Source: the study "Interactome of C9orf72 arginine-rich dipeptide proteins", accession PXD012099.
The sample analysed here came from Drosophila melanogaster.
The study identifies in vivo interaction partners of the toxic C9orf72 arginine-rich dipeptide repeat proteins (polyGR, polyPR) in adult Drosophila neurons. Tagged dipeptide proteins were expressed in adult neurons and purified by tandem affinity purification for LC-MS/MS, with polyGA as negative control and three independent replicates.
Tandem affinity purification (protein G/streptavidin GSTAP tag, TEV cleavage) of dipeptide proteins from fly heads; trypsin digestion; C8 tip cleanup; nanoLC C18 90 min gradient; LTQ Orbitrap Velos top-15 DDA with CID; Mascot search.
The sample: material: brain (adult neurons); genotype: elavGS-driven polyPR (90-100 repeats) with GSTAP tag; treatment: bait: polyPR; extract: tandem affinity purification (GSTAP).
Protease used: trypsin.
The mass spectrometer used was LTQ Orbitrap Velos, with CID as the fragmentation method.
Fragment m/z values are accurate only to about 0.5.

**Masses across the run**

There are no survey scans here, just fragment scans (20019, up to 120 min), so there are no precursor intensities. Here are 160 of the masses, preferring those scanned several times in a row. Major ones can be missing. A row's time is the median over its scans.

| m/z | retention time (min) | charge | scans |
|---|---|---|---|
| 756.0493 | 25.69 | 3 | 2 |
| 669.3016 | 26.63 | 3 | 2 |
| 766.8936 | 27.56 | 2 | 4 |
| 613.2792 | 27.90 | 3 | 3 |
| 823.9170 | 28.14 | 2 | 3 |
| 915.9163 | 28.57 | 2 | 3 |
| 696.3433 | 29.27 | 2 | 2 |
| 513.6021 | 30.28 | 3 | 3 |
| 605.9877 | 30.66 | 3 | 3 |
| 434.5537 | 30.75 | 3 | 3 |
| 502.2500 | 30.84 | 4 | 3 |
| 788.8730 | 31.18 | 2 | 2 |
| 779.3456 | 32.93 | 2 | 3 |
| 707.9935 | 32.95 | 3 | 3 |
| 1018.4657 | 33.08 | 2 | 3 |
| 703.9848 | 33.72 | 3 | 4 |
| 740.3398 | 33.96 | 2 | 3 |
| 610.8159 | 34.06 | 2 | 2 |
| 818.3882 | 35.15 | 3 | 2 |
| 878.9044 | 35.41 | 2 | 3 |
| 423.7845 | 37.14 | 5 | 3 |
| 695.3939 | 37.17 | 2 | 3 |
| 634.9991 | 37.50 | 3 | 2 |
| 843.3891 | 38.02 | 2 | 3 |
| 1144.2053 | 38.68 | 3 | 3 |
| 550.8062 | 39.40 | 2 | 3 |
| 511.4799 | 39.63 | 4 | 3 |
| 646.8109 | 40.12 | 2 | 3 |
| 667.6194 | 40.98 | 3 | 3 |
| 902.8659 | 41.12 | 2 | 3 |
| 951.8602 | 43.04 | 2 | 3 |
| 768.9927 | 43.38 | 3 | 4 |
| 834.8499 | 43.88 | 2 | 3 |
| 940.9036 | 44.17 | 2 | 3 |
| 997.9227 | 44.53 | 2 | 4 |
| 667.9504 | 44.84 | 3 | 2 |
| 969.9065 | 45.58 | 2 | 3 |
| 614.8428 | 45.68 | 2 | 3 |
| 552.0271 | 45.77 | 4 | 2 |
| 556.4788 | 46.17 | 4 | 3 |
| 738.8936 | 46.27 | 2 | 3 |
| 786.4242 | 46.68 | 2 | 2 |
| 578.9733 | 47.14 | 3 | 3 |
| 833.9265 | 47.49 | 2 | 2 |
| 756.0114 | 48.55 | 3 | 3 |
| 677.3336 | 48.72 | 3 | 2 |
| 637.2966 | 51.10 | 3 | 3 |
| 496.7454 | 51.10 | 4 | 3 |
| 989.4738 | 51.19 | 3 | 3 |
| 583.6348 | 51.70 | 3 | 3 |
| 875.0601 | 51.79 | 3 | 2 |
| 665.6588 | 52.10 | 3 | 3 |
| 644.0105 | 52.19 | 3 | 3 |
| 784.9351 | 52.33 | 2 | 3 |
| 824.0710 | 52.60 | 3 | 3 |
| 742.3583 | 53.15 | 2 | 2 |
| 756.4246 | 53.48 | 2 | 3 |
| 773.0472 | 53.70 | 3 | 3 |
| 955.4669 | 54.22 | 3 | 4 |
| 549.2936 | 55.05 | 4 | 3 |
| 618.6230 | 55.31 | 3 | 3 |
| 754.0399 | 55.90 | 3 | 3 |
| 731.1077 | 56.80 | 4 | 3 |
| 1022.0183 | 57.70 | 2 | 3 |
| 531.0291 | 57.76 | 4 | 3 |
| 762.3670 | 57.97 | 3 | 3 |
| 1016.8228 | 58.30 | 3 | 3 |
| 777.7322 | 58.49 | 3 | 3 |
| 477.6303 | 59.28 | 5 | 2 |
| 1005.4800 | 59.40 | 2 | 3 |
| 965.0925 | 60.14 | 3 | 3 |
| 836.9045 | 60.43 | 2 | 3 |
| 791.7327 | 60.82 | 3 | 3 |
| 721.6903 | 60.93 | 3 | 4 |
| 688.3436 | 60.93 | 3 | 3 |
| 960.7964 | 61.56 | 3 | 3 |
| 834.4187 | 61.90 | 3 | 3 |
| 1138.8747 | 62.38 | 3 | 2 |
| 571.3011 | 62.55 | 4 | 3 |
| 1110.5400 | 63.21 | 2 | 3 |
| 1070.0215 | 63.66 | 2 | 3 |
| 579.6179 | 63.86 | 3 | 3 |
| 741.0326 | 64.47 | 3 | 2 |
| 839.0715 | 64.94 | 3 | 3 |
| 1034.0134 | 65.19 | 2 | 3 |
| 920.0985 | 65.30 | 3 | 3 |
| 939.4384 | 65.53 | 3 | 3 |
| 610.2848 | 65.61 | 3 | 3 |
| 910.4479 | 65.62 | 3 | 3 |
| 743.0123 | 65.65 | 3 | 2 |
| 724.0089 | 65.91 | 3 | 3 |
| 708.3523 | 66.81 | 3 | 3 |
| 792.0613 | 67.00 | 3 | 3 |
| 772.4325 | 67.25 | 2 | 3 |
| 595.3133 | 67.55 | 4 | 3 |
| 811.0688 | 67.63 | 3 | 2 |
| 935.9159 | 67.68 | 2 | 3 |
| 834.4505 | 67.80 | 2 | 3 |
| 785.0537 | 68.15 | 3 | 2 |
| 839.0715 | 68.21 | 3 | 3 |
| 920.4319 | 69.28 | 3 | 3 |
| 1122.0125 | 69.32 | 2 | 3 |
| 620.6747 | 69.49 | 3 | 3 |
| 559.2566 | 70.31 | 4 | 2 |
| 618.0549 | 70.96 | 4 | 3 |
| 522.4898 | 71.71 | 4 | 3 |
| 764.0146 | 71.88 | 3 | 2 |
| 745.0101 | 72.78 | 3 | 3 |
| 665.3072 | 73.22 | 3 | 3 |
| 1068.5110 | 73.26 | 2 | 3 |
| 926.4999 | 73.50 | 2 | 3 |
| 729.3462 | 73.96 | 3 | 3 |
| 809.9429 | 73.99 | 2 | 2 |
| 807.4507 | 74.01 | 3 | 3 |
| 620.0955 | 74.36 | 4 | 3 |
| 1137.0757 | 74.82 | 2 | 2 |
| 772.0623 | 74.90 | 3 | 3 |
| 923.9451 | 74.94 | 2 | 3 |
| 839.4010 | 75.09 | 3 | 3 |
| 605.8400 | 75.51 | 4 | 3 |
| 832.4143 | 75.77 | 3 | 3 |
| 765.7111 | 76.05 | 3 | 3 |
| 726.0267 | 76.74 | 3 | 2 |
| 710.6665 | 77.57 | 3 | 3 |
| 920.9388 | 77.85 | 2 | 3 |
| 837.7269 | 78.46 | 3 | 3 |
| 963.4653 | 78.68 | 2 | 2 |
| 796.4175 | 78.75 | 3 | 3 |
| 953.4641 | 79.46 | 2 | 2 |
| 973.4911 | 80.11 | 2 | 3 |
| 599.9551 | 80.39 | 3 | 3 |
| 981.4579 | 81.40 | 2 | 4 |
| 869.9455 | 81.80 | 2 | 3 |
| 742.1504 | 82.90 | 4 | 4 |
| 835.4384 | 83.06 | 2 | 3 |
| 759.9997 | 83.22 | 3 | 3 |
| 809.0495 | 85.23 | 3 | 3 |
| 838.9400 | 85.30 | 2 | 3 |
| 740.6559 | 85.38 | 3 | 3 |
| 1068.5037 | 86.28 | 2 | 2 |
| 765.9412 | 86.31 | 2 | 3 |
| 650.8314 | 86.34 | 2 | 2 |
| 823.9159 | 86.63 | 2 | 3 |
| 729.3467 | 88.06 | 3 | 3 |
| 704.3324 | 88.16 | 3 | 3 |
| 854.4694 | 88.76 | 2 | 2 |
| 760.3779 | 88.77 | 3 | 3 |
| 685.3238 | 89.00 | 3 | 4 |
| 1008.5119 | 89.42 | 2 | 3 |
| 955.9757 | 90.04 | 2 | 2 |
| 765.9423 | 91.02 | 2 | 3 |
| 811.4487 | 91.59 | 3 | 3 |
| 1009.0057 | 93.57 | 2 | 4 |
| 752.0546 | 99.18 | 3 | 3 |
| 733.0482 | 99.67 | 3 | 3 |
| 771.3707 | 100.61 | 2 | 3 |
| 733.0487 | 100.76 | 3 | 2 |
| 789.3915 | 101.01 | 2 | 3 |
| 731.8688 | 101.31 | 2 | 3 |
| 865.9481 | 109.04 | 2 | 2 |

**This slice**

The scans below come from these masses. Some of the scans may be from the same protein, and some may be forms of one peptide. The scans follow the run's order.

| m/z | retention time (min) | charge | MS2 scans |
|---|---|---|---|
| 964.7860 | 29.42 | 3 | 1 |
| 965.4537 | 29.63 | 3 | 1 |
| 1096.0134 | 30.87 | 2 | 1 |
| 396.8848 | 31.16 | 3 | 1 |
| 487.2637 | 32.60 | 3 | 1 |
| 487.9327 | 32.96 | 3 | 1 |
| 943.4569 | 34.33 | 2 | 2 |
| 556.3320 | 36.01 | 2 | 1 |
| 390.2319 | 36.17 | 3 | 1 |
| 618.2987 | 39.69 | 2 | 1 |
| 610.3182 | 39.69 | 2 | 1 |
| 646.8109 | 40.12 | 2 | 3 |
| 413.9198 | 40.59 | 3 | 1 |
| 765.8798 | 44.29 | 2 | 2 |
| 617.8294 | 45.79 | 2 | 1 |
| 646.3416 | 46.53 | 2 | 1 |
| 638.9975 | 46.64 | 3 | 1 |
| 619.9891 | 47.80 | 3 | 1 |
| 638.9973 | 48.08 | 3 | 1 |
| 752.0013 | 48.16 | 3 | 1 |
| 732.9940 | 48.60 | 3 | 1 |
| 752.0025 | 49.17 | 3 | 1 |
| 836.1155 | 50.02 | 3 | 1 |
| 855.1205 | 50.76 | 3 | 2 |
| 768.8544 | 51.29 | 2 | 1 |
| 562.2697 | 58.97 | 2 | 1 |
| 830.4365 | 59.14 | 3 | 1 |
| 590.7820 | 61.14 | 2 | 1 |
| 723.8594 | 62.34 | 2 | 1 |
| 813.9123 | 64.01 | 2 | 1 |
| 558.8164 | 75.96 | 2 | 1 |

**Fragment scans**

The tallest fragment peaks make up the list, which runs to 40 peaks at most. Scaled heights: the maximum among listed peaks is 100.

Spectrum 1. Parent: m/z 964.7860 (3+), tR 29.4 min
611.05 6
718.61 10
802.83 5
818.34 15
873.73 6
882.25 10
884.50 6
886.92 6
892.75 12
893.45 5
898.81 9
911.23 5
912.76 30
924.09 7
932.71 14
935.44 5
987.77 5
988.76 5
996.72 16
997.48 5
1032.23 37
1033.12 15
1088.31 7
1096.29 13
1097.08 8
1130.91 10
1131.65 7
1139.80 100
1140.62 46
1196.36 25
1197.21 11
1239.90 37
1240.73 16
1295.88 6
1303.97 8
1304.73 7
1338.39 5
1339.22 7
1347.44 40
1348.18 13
Interpretation: AQSQSISQAQTQAQSQSQNQSDTERR (high, 99%)
From: PDZ and LIM domain protein Zasp (Zasp52, A1ZA47)
Identified fragments: {"1139.80": "y20++", "1347.44": "y24++", "1239.90": "y22++", "1032.23": "y18++", "1196.36": "y21++", "996.72": "y17++", "818.34": "y14++", "932.71": "y16++", "1096.29": "y19++", "882.25": "y15++", "718.61": "y12++", "898.81": "y24+++", "1303.97": "y23++", "611.05": "y10++", "884.50": "b9-NH3"}

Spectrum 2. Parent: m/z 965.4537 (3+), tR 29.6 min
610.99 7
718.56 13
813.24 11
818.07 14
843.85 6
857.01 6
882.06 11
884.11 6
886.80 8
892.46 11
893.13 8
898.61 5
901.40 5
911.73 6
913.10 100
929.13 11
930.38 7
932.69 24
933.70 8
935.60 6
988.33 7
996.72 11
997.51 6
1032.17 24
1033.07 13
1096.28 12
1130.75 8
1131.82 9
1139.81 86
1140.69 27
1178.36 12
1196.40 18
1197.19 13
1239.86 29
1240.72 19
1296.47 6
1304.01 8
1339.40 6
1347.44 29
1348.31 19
Interpretation: AQSQSISQAQTQAQSQSQNQSDTERR selected as M+2 (fairly high, 85%)
From: PDZ and LIM domain protein Zasp (Zasp52, A1ZA47)
Identified fragments: {"1139.81": "y20++", "1347.44": "y24++", "1239.86": "y22++", "1032.17": "y18++", "932.69": "y16++", "1196.40": "y21++", "818.07": "y14++", "718.56": "y12++", "1096.28": "y19++", "996.72": "y17++", "813.24": "b8-NH3", "882.06": "y15++", "1304.01": "y23++", "610.99": "y10++", "901.40": "b9", "898.61": "y24+++"}

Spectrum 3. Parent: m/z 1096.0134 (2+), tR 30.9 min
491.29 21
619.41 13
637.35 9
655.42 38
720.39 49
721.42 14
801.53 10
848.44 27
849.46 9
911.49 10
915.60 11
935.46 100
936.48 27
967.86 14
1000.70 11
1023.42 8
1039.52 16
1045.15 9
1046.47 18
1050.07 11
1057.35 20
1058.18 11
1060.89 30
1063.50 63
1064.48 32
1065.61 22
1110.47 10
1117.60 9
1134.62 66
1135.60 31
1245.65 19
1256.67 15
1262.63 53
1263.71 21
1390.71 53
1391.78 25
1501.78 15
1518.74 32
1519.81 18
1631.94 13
Interpretation: EQSSQLQQQAQSQTQSQTR (fairly high, 90%)
From: PDZ and LIM domain protein Zasp (Zasp52, A1ZA47)
Identified fragments: {"935.46": "y8", "1134.62": "y10", "1063.50": "y9", "1390.71": "y12", "1262.63": "y11", "720.39": "y6", "655.42": "b6-H2O", "1064.48": "y9 iso1", "1518.74": "y13", "1135.60": "y10 iso1", "848.44": "y7", "936.48": "y8 iso1", "1391.78": "y12 iso1", "1263.71": "y11 iso1", "491.29": "y4", "1245.65": "y11-NH3", "1519.81": "y13 iso1", "1046.47": "y9-NH3", "1039.52": "b9-H2O", "1256.67": "b11", "1501.78": "y13-NH3", "721.42": "y6 iso1", "619.41": "y5", "1631.94": "y14", "801.53": "b7", "911.49": "b8-H2O", "1110.47": "b10-H2O", "849.46": "y7 iso1", "1117.60": "y10-NH3"}

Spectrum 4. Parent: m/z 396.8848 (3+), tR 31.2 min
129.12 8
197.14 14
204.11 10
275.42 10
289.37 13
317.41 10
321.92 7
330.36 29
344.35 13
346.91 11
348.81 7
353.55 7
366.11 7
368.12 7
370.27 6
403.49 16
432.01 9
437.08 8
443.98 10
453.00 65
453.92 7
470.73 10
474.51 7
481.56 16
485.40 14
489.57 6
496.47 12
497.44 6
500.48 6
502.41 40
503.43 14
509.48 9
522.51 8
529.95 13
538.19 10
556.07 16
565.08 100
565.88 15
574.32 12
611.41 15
Interpretation: IKGDC[+57.0215]LNAIGK (high, 99%)
From: PDZ and LIM domain protein Zasp (Zasp52, A1ZA47)
Identified fragments: {"502.41": "y5", "503.43": "y5 iso1", "344.35": "b6++", "574.32": "b5", "317.41": "y3", "204.11": "y2", "437.08": "b8++ or y8-H2O++", "129.12": "y1-H2O", "474.51": "y9++", "370.27": "y4-H2O"}

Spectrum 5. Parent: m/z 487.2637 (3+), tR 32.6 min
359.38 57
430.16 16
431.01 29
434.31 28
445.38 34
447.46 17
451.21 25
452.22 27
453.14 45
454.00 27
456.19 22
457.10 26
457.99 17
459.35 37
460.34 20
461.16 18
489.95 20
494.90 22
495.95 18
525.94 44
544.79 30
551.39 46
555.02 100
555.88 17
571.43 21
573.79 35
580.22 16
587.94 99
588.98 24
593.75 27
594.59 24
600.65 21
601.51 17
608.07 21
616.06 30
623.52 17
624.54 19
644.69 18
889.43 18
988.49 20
Interpretation: KATSPDSSDVIIAR (fairly high, 90%)
From: Cuticular protein 49Ae (Cpr49Ae, Q95RB2)
Identified fragments: {"359.38": "y3", "551.39": "b11++", "445.38": "b9++", "431.01": "y8++", "494.90": "b10++", "608.07": "b12++", "571.43": "y5", "988.49": "b10", "889.43": "b9"}

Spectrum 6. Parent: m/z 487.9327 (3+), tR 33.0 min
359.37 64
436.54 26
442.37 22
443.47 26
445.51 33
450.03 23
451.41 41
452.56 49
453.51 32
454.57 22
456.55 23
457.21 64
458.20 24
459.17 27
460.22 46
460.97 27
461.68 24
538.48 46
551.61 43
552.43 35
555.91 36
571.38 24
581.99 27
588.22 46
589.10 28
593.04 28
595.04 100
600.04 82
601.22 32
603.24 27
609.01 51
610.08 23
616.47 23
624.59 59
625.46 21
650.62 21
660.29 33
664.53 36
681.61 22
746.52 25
Interpretation: unassigned

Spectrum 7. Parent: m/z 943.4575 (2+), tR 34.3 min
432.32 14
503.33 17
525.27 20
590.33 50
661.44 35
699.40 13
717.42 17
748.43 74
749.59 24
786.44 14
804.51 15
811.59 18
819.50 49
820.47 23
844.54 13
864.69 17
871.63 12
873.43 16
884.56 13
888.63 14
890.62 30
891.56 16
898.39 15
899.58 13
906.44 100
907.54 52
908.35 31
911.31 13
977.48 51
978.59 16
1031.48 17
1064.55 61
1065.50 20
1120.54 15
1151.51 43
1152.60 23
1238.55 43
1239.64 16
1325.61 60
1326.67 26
Interpretation: ATTSSLSSSSASASASASVAR (high, 99%)
From: PDZ and LIM domain protein Zasp (Zasp52, A1ZA47)
Identified fragments: {"906.44": "y10", "748.43": "y8", "1064.55": "y12", "1325.61": "y15", "907.54": "y10 iso1", "977.48": "y11", "590.33": "y6", "819.50": "y9", "1151.51": "y13", "1238.55": "y14", "661.44": "y7", "1326.67": "y15 iso1", "749.59": "y8 iso1", "820.47": "y9 iso1", "1152.60": "y13 iso1", "1065.50": "y12 iso1", "503.33": "y5", "717.42": "b8-H2O", "978.59": "y11 iso1", "1239.64": "y14 iso1", "804.51": "b9-H2O", "1120.54": "b13-H2O", "432.32": "y4"}

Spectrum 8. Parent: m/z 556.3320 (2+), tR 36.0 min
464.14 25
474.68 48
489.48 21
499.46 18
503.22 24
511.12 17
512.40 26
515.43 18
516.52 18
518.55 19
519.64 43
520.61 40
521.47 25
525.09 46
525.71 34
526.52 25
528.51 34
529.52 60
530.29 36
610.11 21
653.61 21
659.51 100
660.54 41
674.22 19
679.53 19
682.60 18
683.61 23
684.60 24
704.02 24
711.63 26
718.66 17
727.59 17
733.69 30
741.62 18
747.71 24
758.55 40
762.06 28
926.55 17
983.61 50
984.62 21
Interpretation: KGPAVLSNLGR (fairly high, 95%)
From: Cytochrome b-c1 complex subunit 7 (UQCR-14, Q9VXI6)
Identified fragments: {"659.51": "y6", "983.61": "y10", "660.54": "y6 iso1", "758.55": "y7", "464.14": "y9++", "984.62": "y10 iso1", "653.61": "b7", "926.55": "y9"}

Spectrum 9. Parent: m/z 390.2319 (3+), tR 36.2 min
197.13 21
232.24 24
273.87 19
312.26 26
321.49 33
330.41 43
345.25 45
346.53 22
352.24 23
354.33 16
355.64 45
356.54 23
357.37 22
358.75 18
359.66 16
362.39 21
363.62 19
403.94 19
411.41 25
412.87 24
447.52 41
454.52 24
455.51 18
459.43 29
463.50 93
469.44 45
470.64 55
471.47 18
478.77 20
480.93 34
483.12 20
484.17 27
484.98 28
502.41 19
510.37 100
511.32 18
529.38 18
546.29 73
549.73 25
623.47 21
Interpretation: [+57.0215]-KGPAVLSNLGR (very low, 30%) / K[+57.0215]GPAVLSNLGR (very low, 25%)
From: Cytochrome b-c1 complex subunit 7 (UQCR-14, Q9VXI6), if the peptide is right
Identified fragments for the first candidate: {"510.37": "b5", "546.29": "y5", "469.44": "b9++", "345.25": "y3", "355.64": "b7++", "330.41": "y6++", "459.43": "y4", "312.26": "b6++ or a3", "411.41": "b4", "232.24": "y2", "412.87": "b8++", "623.47": "b6", "273.87": "y5++", "511.32": "b5 iso1"}

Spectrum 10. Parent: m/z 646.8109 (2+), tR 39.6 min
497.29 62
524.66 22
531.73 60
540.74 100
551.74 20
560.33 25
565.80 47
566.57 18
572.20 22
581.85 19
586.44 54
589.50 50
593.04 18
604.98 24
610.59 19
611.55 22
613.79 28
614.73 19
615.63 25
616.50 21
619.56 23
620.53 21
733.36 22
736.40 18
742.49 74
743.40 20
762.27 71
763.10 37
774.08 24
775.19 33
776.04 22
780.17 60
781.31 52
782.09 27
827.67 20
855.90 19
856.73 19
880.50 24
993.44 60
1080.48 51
Interpretation: VLSPYD[+57.0215]AEDAR (very low, 10%) / VLSPYDAE[+57.0215]DAR (very low, 10%) / VLSPYDAED[+57.0215]AR (very low, 10%)
From: Pyruvate dehydrogenase E1 component subunit beta, mitochondrial (Pdhb, Q7K5K3), if the peptide is right
Identified fragments for the first candidate: {"540.74": "y9++", "497.29": "y8++", "993.44": "y8", "1080.48": "y9", "560.33": "b5", "733.36": "y6"}

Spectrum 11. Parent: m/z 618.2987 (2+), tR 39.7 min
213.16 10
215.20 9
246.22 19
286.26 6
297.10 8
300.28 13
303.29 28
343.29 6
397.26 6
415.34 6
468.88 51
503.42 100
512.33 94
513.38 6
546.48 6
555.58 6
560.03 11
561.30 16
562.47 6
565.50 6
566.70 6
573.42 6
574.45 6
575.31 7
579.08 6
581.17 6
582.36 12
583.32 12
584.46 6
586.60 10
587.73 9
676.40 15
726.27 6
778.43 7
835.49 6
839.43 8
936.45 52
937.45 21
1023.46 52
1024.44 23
Interpretation: VLSPYDAEDAR (high, 99%)
From: Pyruvate dehydrogenase E1 component subunit beta, mitochondrial (Pdhb, Q7K5K3)
Identified fragments: {"503.42": "y9-H2O++", "512.33": "y9++", "936.45": "y8", "1023.46": "y9", "468.88": "y8++", "1024.44": "y9 iso1", "937.45": "y8 iso1", "246.22": "y2", "561.30": "y5", "676.40": "y6", "300.28": "b3", "560.03": "y10-H2O++", "213.16": "b2", "839.43": "y7", "562.47": "y5 iso1", "343.29": "y3-H2O", "397.26": "b4"}

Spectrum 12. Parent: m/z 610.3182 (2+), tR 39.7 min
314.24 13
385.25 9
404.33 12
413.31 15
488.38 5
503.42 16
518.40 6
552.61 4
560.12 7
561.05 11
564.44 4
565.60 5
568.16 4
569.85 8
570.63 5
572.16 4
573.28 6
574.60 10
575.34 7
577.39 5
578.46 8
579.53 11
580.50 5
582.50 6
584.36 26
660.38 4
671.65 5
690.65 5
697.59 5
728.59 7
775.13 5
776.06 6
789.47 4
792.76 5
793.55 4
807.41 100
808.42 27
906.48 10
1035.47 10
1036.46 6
Interpretation: IAEVPFNSTNK (medium, 65%)
From: Sodium/potassium-transporting ATPase subunit alpha (Atpalpha, P13607), if the peptide is right
Identified fragments: {"807.41": "y7", "808.42": "y7 iso1", "413.31": "b4", "314.24": "b3", "404.33": "y7++", "906.48": "y8", "1035.47": "y9", "385.25": "a4", "1036.46": "y9 iso1", "518.40": "y9++", "789.47": "y7-H2O"}

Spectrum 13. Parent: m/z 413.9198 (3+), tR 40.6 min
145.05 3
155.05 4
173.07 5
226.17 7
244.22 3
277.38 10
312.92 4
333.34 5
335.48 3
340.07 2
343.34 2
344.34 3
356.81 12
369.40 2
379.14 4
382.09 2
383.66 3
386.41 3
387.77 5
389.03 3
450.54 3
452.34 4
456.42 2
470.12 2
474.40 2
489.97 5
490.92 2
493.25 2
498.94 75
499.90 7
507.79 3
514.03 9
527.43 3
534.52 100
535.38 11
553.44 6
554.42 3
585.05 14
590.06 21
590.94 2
Interpretation: ATAPFKAPIVPK (high, 99%)
From: PDZ and LIM domain protein Zasp (Zasp52, A1ZA47)
Identified fragments: {"534.52": "y10++", "498.94": "y9++ or b10++", "585.05": "y11++", "356.81": "y10+++", "277.38": "y5++", "553.44": "y5", "173.07": "b2", "312.92": "y6++", "554.42": "y5 iso1", "450.54": "y8++", "343.34": "y3", "456.42": "y4"}

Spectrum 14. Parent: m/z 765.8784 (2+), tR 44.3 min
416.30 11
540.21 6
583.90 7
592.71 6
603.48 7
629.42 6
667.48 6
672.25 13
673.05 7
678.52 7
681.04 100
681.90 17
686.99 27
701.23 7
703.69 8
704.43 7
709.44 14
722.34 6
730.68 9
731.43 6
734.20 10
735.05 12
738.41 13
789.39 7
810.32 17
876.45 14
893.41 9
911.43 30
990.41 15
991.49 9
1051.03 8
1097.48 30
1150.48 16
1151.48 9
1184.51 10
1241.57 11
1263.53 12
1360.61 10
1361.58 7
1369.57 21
Interpretation: [+57.0215]-IPLC[+57.0215]NSC[+57.0215]NVQIR (fairly high, 85%)
From: PDZ and LIM domain protein Zasp (Zasp52, A1ZA47)
Identified fragments: {"681.04": "y11++", "1097.48": "b9-H2O", "1150.48": "y9", "990.41": "y8", "876.45": "y7", "1263.53": "y10", "416.30": "y3", "1360.61": "y11", "1151.48": "y9 iso1", "991.49": "y8 iso1", "1361.58": "y11 iso1", "789.39": "y6", "629.42": "y5"}

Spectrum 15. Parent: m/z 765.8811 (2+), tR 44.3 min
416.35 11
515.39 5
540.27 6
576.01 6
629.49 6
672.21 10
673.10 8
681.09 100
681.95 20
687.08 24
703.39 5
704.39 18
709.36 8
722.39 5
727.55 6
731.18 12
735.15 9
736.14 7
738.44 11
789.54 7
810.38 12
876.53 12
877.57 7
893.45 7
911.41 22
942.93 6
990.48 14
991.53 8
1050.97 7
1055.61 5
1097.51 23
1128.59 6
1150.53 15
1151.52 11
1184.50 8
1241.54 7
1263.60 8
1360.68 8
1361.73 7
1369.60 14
Same precursor as scan 14 and at about the same time. Shared peaks include scan 14's y5, y6, y7, y8, y9, y10, y11 and y11++.
Interpretation: [+57.0215]-IPLC[+57.0215]NSC[+57.0215]NVQIR (fairly high, 85%)
From: PDZ and LIM domain protein Zasp (Zasp52, A1ZA47)
Identified fragments: {"681.09": "y11++", "1097.51": "b9-H2O", "1150.53": "y9", "990.48": "y8", "876.53": "y7", "1151.52": "y9 iso1", "416.35": "y3", "1360.68": "y11", "991.53": "y8 iso1", "1263.60": "y10", "1361.73": "y11 iso1", "789.54": "y6", "877.57": "y7 iso1", "576.01": "y9++", "629.49": "y5", "515.39": "y4"}

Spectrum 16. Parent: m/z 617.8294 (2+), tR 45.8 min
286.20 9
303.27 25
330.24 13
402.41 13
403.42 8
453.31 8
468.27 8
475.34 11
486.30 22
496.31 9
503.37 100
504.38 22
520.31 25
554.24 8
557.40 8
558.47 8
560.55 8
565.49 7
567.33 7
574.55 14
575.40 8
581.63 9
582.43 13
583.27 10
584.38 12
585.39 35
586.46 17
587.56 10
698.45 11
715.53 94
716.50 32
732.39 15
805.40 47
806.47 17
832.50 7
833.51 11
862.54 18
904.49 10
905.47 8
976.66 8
Interpretation: SGNNFVITVQR (high, 99%)
From: PDZ and LIM domain protein Zasp (Zasp52, A1ZA47)
Identified fragments: {"503.37": "y4", "715.53": "y6", "716.50": "y6 iso1", "520.31": "b5", "303.27": "y2", "486.30": "y4-NH3", "504.38": "y4 iso1", "862.54": "y7", "732.39": "b7", "574.55": "y10++", "402.41": "y3", "698.45": "y6-NH3", "833.51": "b8", "286.20": "y2-NH3", "976.66": "y8", "565.49": "y10-H2O++"}

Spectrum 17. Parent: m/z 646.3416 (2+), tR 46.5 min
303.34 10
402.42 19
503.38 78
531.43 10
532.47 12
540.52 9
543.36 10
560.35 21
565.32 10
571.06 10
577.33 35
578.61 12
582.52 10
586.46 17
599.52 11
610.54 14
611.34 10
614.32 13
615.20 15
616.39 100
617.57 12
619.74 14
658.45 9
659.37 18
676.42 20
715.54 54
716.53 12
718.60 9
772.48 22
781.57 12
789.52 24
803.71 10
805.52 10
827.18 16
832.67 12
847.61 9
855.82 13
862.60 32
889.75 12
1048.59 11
Relative to scan 16, the neutral mass is about 57.02 Da heavier. Shared peaks include scan 16's y2, y3, y4, y6 and y7. Moved by the same mass: scan 16's b5 to 577.33, b7 to 789.52.
Interpretation: [+57.0215]-SGNNFVITVQR (medium, 70%)
From: PDZ and LIM domain protein Zasp (Zasp52, A1ZA47), if the peptide is right
Identified fragments: {"616.39": "y5", "503.38": "y4", "715.54": "y6", "577.33": "b5", "862.60": "y7", "789.52": "b7", "772.48": "b7-NH3", "560.35": "b5-NH3", "676.42": "b6", "402.42": "y3", "659.37": "b6-NH3", "716.53": "y6 iso1", "617.57": "y5 iso1", "303.34": "y2", "658.45": "b6-H2O"}

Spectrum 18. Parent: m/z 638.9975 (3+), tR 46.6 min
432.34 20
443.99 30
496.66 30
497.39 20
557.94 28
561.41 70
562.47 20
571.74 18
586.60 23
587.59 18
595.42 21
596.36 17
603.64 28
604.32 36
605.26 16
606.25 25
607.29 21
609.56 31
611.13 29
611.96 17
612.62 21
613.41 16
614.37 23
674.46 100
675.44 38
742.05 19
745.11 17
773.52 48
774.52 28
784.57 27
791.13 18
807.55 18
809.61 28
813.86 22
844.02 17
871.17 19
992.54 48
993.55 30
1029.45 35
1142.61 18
Interpretation: EVDRLED[+57.0215]DLVLEKER (very low, 30%) / EVDRLEDD[+57.0215]LVLEKER (very low, 30%) / EVDRLE[+57.0215]DDLVLEKER (very low, 10%)
From: Tropomyosin-1, isoforms 9A/A/B (Tm1, P06754), if the peptide is right
Identified fragments for the first candidate: {"674.46": "y5", "561.41": "y4", "773.52": "y6", "675.44": "y5 iso1", "1029.45": "b8", "443.99": "y7++", "774.52": "y6 iso1", "595.42": "b5-H2O", "432.34": "y3", "562.47": "y4 iso1", "871.17": "b14++", "1142.61": "b9", "571.74": "b9++", "844.02": "y13++"}

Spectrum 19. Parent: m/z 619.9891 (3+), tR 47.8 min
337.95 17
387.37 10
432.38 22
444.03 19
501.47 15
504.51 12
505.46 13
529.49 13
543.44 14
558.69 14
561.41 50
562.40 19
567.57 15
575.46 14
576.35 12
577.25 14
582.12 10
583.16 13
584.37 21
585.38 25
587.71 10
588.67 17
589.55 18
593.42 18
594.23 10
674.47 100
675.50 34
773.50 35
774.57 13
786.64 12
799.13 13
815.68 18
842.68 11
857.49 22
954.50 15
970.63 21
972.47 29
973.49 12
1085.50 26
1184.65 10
Interpretation: EVDRLEDDLVLEKER (high, 99%)
From: Tropomyosin-1, isoforms 9A/A/B (Tm1, P06754)
Identified fragments: {"674.47": "y5", "561.41": "y4", "773.50": "y6", "675.50": "y5 iso1", "972.47": "b8", "1085.50": "b9", "585.38": "a5", "857.49": "b7", "432.38": "y3", "444.03": "y7++", "562.40": "y4 iso1", "815.68": "y13++", "337.95": "y5++", "954.50": "b8-H2O", "501.47": "y8++", "577.25": "y14+++", "543.44": "b9++ or y4-H2O", "774.57": "y6 iso1", "973.49": "b8 iso1", "842.68": "b14++", "387.37": "y6++", "1184.65": "b10"}

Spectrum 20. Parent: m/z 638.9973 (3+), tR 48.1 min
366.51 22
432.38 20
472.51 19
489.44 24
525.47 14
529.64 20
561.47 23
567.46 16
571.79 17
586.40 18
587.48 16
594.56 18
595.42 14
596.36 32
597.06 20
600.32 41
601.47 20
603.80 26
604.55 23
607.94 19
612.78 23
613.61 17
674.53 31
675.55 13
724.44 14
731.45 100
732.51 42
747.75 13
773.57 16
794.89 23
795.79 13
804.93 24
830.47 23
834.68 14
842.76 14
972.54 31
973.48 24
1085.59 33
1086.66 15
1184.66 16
Interpretation: no confident match

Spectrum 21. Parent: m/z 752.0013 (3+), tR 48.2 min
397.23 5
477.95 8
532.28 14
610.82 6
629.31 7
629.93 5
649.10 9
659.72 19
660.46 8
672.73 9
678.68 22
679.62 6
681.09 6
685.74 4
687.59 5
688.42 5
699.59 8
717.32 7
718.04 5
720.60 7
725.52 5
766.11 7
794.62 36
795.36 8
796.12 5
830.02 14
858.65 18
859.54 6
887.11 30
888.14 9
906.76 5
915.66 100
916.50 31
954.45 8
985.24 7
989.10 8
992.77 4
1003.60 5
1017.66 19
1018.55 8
Interpretation: GYGFGGGAGC[+57.0215]LSTDTGAH[+57.0215]LNRE (low, 45%) / GYGFGGGAGC[+57.0215]LSTDTGAHLNRE[+57.0215] (very low, 20%)
From: Muscle LIM protein 1 (Mlp60A, P53777), if the peptide is right
Identified fragments for the first candidate: {"915.66": "y18++", "794.62": "y14++", "887.11": "y17++", "678.68": "y20+++", "659.72": "y19+++", "1017.66": "y20++", "858.65": "y16++", "830.02": "y15++", "989.10": "y19++", "477.95": "y8++", "954.45": "y8", "629.31": "y11++", "725.52": "y5", "685.74": "y12++"}

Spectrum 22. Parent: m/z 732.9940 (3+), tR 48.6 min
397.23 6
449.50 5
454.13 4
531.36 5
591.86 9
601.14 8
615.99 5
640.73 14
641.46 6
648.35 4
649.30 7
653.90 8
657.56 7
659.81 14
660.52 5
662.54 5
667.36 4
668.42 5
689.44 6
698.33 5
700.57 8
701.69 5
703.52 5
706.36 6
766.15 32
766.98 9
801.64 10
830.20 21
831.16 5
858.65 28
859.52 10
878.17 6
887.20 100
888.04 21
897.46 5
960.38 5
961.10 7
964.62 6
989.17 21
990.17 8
Interpretation: GYGFGGGAGC[+57.0215]LSTDTGAHLNRE (high, 99%)
From: Muscle LIM protein 1 (Mlp60A, P53777)
Identified fragments: {"887.20": "y18++", "766.15": "y14++", "858.65": "y17++", "989.17": "y20++", "830.20": "y16++", "659.81": "y20+++", "640.73": "y19+++", "801.64": "y15++", "591.86": "y18+++ or y11-H2O++", "649.30": "b8-H2O", "657.56": "y12++", "706.36": "b9-H2O", "668.42": "y5", "531.36": "y4", "960.38": "y19++", "897.46": "y8", "667.36": "b8"}

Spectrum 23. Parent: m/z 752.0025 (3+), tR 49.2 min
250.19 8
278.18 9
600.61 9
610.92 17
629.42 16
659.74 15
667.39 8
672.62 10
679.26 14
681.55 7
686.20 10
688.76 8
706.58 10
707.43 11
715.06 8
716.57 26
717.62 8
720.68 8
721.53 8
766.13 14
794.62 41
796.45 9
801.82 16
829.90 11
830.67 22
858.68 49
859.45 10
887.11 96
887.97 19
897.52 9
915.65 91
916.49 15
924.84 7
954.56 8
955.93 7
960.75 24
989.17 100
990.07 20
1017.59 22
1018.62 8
Interpretation: GYGFGGGAGC[+57.0215]LSTD[+57.0215]TGAHLNRE (very low, 35%) / GYGFGGGAGC[+57.0215]LSTDTGAH[+57.0215]LNRE (very low, 25%) / GYGFGGGAGC[+57.0215]LSTDTGAHLNRE[+57.0215] (very low, 10%)
From: Muscle LIM protein 1 (Mlp60A, P53777), if the peptide is right
Identified fragments for the first candidate: {"989.17": "y19++", "887.11": "y17++", "915.65": "y18++", "858.68": "y16++", "794.62": "y14++", "1017.59": "y20++", "610.92": "y18+++", "629.42": "y11++", "659.74": "y19+++", "766.13": "y13++", "679.26": "b14++", "829.90": "y15++", "686.20": "y12++", "278.18": "b3", "897.52": "y8", "796.45": "y7", "250.19": "a3", "667.39": "b8", "720.68": "b15-H2O++"}

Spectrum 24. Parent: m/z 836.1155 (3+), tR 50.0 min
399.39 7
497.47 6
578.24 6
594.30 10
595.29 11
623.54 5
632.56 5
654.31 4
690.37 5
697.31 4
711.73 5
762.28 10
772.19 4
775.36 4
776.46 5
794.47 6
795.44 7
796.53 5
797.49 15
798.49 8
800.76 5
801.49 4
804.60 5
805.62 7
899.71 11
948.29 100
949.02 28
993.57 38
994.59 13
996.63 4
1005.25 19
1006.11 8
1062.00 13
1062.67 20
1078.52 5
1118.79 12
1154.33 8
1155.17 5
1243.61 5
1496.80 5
Interpretation: QAAINNPPTGTEGYVPVPIKPNTK (fairly high, 90%)
From: PDZ and LIM domain protein Zasp (Zasp52, A1ZA47)
Identified fragments: {"948.29": "y18++", "993.57": "y9", "1005.25": "y19++", "797.49": "y7", "994.59": "y9 iso1", "1062.00": "y20++", "1118.79": "y21++", "899.71": "y17++", "595.29": "b6-NH3", "594.30": "b6-H2O or y17-H2O+++", "798.49": "y7 iso1", "1154.33": "y22++", "399.39": "y7++", "497.47": "y9++", "1496.80": "b15-NH3", "632.56": "y18+++", "800.76": "y15++", "772.19": "y14++"}

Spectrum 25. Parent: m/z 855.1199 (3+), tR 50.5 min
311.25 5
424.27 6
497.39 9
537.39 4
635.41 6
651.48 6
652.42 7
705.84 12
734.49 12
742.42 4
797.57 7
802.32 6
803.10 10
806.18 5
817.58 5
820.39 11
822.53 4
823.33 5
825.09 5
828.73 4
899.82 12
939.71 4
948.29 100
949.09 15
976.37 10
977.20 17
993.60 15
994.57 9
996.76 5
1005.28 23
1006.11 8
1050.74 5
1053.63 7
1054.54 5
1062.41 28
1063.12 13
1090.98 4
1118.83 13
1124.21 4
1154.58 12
Interpretation: no reliable match

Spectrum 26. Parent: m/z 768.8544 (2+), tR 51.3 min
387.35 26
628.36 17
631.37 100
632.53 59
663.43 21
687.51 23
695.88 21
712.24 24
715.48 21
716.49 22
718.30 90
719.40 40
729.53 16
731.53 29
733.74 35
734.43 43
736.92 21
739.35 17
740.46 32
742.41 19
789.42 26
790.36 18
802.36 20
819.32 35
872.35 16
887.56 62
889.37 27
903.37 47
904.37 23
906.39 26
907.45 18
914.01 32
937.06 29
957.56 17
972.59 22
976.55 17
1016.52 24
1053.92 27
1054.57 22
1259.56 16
Interpretation: NYNELNASPFPDR (high, 99%)
From: PDZ and LIM domain protein Zasp (Zasp52, A1ZA47)
Identified fragments: {"631.37": "y5", "718.30": "y6", "903.37": "y8", "719.40": "y6 iso1", "819.32": "b7", "889.37": "b8-NH3", "906.39": "b8", "789.42": "y7", "1016.52": "y9", "904.37": "y8 iso1", "802.36": "b7-NH3", "907.45": "b8 iso1", "1259.56": "y11"}

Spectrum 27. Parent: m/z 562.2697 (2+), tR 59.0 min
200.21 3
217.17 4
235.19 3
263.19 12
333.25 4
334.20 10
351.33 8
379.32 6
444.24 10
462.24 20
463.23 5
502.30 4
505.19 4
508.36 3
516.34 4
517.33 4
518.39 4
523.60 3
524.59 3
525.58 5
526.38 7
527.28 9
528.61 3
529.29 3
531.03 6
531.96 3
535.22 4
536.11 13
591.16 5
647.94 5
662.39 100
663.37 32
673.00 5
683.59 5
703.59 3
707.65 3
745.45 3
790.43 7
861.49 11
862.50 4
Interpretation: FDAQPWGFR (high, 99%)
From: PDZ and LIM domain protein Zasp (Zasp52, A1ZA47)
Identified fragments: {"662.39": "y5", "663.37": "y5 iso1", "462.24": "b4", "263.19": "b2", "861.49": "y7", "334.20": "b3", "444.24": "b4-H2O", "790.43": "y6", "379.32": "y3", "463.23": "b4 iso1", "862.50": "y7 iso1", "235.19": "a2", "745.45": "b6"}

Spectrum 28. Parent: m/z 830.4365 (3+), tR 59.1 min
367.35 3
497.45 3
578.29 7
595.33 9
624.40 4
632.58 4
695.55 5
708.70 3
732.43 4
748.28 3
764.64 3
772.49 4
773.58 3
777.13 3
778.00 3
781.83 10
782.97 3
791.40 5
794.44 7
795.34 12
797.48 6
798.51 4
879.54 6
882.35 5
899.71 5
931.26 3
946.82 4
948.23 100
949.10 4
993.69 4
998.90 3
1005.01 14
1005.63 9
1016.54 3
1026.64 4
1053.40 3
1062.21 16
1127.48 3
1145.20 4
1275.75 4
Relative to scan 24, the neutral mass is about 17.04 Da lighter. Recurring here: that scan's y9, y9++, y17++, y18++, y19++ and y20++.
Interpretation: [-17.0265]-QAAINNPPTGTEGYVPVPIKPNTK (fairly high, 90%)
From: PDZ and LIM domain protein Zasp (Zasp52, A1ZA47)
Identified fragments: {"948.23": "y18++", "1062.21": "y20++", "1005.01": "y19++", "595.33": "b6", "578.29": "b6-NH3", "879.54": "y8-NH3", "899.71": "y17++", "993.69": "y9", "367.35": "b4", "497.45": "y9++"}

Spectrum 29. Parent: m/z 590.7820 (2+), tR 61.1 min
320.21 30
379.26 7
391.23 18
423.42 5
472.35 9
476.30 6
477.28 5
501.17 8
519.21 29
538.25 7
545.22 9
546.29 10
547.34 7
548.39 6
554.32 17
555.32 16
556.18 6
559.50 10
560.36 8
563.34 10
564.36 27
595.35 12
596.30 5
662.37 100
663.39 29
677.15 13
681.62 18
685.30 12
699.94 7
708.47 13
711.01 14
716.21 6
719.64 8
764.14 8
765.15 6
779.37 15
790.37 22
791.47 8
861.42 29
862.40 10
Compared with scan 27, the neutral mass is about 57.02 Da heavier. Recurring here: scan 27's y3, y5, y6 and y7. Moved by the same mass: scan 27's b2 to 320.21, b3 to 391.23, b4 to 519.21.
Interpretation: [+57.0215]-FDAQPWGFR (low, 50%) / FD[+57.0215]AQPWGFR (very low, 20%)
From: PDZ and LIM domain protein Zasp (Zasp52, A1ZA47), if the peptide is right
Identified fragments for the first candidate: {"662.37": "y5", "320.21": "b2", "861.42": "y7", "519.21": "b4", "663.39": "y5 iso1", "790.37": "y6", "391.23": "b3", "862.40": "y7 iso1", "501.17": "b4-H2O", "791.47": "y6 iso1", "379.26": "y3"}

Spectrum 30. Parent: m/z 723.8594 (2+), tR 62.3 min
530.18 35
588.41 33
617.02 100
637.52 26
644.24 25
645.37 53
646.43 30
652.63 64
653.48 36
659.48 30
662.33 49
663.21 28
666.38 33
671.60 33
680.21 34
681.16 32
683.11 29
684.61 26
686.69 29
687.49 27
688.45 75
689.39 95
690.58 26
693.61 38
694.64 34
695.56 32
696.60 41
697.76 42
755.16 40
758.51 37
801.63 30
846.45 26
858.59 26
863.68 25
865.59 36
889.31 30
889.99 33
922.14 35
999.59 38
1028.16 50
Interpretation: DVSSD[+57.0215]QLDEILR (very low, 25%) / D[+57.0215]VSSDQLDEILR (very low, 5%)
From: Sodium/potassium-transporting ATPase subunit alpha (Atpalpha, P13607), if the peptide is right
Identified fragments for the first candidate: {"617.02": "y10++", "689.39": "b6", "645.37": "y5", "758.51": "y6", "530.18": "y4 or y8++", "666.38": "y11++", "646.43": "y5 iso1", "690.58": "b6 iso1"}

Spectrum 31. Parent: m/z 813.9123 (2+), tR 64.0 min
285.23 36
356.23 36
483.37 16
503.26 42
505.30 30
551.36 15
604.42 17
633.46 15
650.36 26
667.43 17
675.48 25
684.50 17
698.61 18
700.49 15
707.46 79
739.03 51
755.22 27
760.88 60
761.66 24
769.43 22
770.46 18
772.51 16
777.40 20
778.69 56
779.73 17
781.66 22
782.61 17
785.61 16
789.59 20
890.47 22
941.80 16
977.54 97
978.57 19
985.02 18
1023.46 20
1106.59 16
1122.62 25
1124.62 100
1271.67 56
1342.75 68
Interpretation: [+57.0215]-NLAFFSTNAVEGTAK (medium, 70%)
From: Sodium/potassium-transporting ATPase subunit alpha (Atpalpha, P13607), if the peptide is right
Identified fragments: {"1124.62": "y11", "977.54": "y10", "1342.75": "y13", "1271.67": "y12", "503.26": "b4", "356.23": "b3", "285.23": "b2", "505.30": "y5", "650.36": "b5", "1122.62": "b10", "675.48": "y7", "890.47": "y9", "789.59": "y8", "1023.46": "b9", "978.57": "y10 iso1", "604.42": "y6", "772.51": "y8-NH3", "1106.59": "y11-H2O", "633.46": "b5-NH3"}

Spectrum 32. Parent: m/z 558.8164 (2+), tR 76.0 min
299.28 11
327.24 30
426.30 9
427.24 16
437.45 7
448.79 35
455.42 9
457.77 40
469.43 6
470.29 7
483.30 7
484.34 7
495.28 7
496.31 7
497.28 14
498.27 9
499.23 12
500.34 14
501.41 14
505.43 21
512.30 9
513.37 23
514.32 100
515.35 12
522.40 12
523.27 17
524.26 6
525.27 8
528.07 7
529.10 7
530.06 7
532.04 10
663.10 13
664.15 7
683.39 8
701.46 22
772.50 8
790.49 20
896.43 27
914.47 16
Interpretation: unknown

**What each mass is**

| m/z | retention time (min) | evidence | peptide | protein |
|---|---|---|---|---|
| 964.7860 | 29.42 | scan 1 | AQSQSISQAQTQAQSQSQNQSDTERR | Zasp52 |
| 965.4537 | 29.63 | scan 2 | AQSQSISQAQTQAQSQSQNQSDTERR selected as M+2 | Zasp52 |
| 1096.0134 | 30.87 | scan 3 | EQSSQLQQQAQSQTQSQTR | Zasp52 |
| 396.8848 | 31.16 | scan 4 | IKGDC[+57.0215]LNAIGK | Zasp52 |
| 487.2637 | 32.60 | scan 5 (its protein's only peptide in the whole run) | KATSPDSSDVIIAR | Cpr49Ae (rests on one peptide) |
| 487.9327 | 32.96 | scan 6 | unknown | - |
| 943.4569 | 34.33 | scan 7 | ATTSSLSSSSASASASASVAR | Zasp52 |
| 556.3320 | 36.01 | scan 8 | KGPAVLSNLGR | UQCR-14 |
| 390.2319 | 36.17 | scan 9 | [+57.0215]-KGPAVLSNLGR (only a guess) | UQCR-14, if the peptide is right |
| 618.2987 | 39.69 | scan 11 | VLSPYDAEDAR | Pdhb |
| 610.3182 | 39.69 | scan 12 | IAEVPFNSTNK (uncertain) | Atpalpha, if the peptide is right |
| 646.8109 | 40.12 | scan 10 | VLSPYD[+57.0215]AEDAR (only a guess) | Pdhb, if the peptide is right |
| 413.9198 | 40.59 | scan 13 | ATAPFKAPIVPK | Zasp52 |
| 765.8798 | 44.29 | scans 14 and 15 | [+57.0215]-IPLC[+57.0215]NSC[+57.0215]NVQIR | Zasp52 |
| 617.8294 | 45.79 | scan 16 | SGNNFVITVQR | Zasp52 |
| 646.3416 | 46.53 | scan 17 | [+57.0215]-SGNNFVITVQR (uncertain) | Zasp52, if the peptide is right |
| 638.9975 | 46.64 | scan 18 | EVDRLED[+57.0215]DLVLEKER (only a guess) | Tm1, if the peptide is right |
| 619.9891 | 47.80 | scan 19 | EVDRLEDDLVLEKER | Tm1 |
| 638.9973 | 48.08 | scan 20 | unknown | - |
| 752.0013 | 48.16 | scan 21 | GYGFGGGAGC[+57.0215]LSTDTGAH[+57.0215]LNRE (only a guess) | Mlp60A, if the peptide is right |
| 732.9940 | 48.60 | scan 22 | GYGFGGGAGC[+57.0215]LSTDTGAHLNRE | Mlp60A |
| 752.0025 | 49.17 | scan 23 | GYGFGGGAGC[+57.0215]LSTD[+57.0215]TGAHLNRE (only a guess) | Mlp60A, if the peptide is right |
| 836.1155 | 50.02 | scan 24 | QAAINNPPTGTEGYVPVPIKPNTK | Zasp52 |
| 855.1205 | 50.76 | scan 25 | unknown | - |
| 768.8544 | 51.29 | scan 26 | NYNELNASPFPDR | Zasp52 |
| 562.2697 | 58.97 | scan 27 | FDAQPWGFR | Zasp52 |
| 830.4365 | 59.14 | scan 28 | [-17.0265]-QAAINNPPTGTEGYVPVPIKPNTK | Zasp52 |
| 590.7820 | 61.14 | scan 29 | [+57.0215]-FDAQPWGFR (uncertain) | Zasp52, if the peptide is right |
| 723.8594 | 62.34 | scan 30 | DVSSD[+57.0215]QLDEILR (only a guess) | Atpalpha, if the peptide is right |
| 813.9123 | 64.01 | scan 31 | [+57.0215]-NLAFFSTNAVEGTAK (uncertain) | Atpalpha, if the peptide is right |
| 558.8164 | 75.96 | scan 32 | unknown | - |

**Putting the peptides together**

- Scans 1, 2, 3, 4, 7, 13, 14, 15, 16, 24, 26, 27 and 28: 10 peptides of PDZ and LIM domain protein Zasp (Zasp52, A1ZA47). These scans cover residues 14-22, 78-88, 335-358, 1546-1558, 1648-1666, 1707-1732, 1854-1874, 1938-1949, 2017-2028 and 2088-2098 of its 2194 residues. Scans 17 and 29 may belong here too.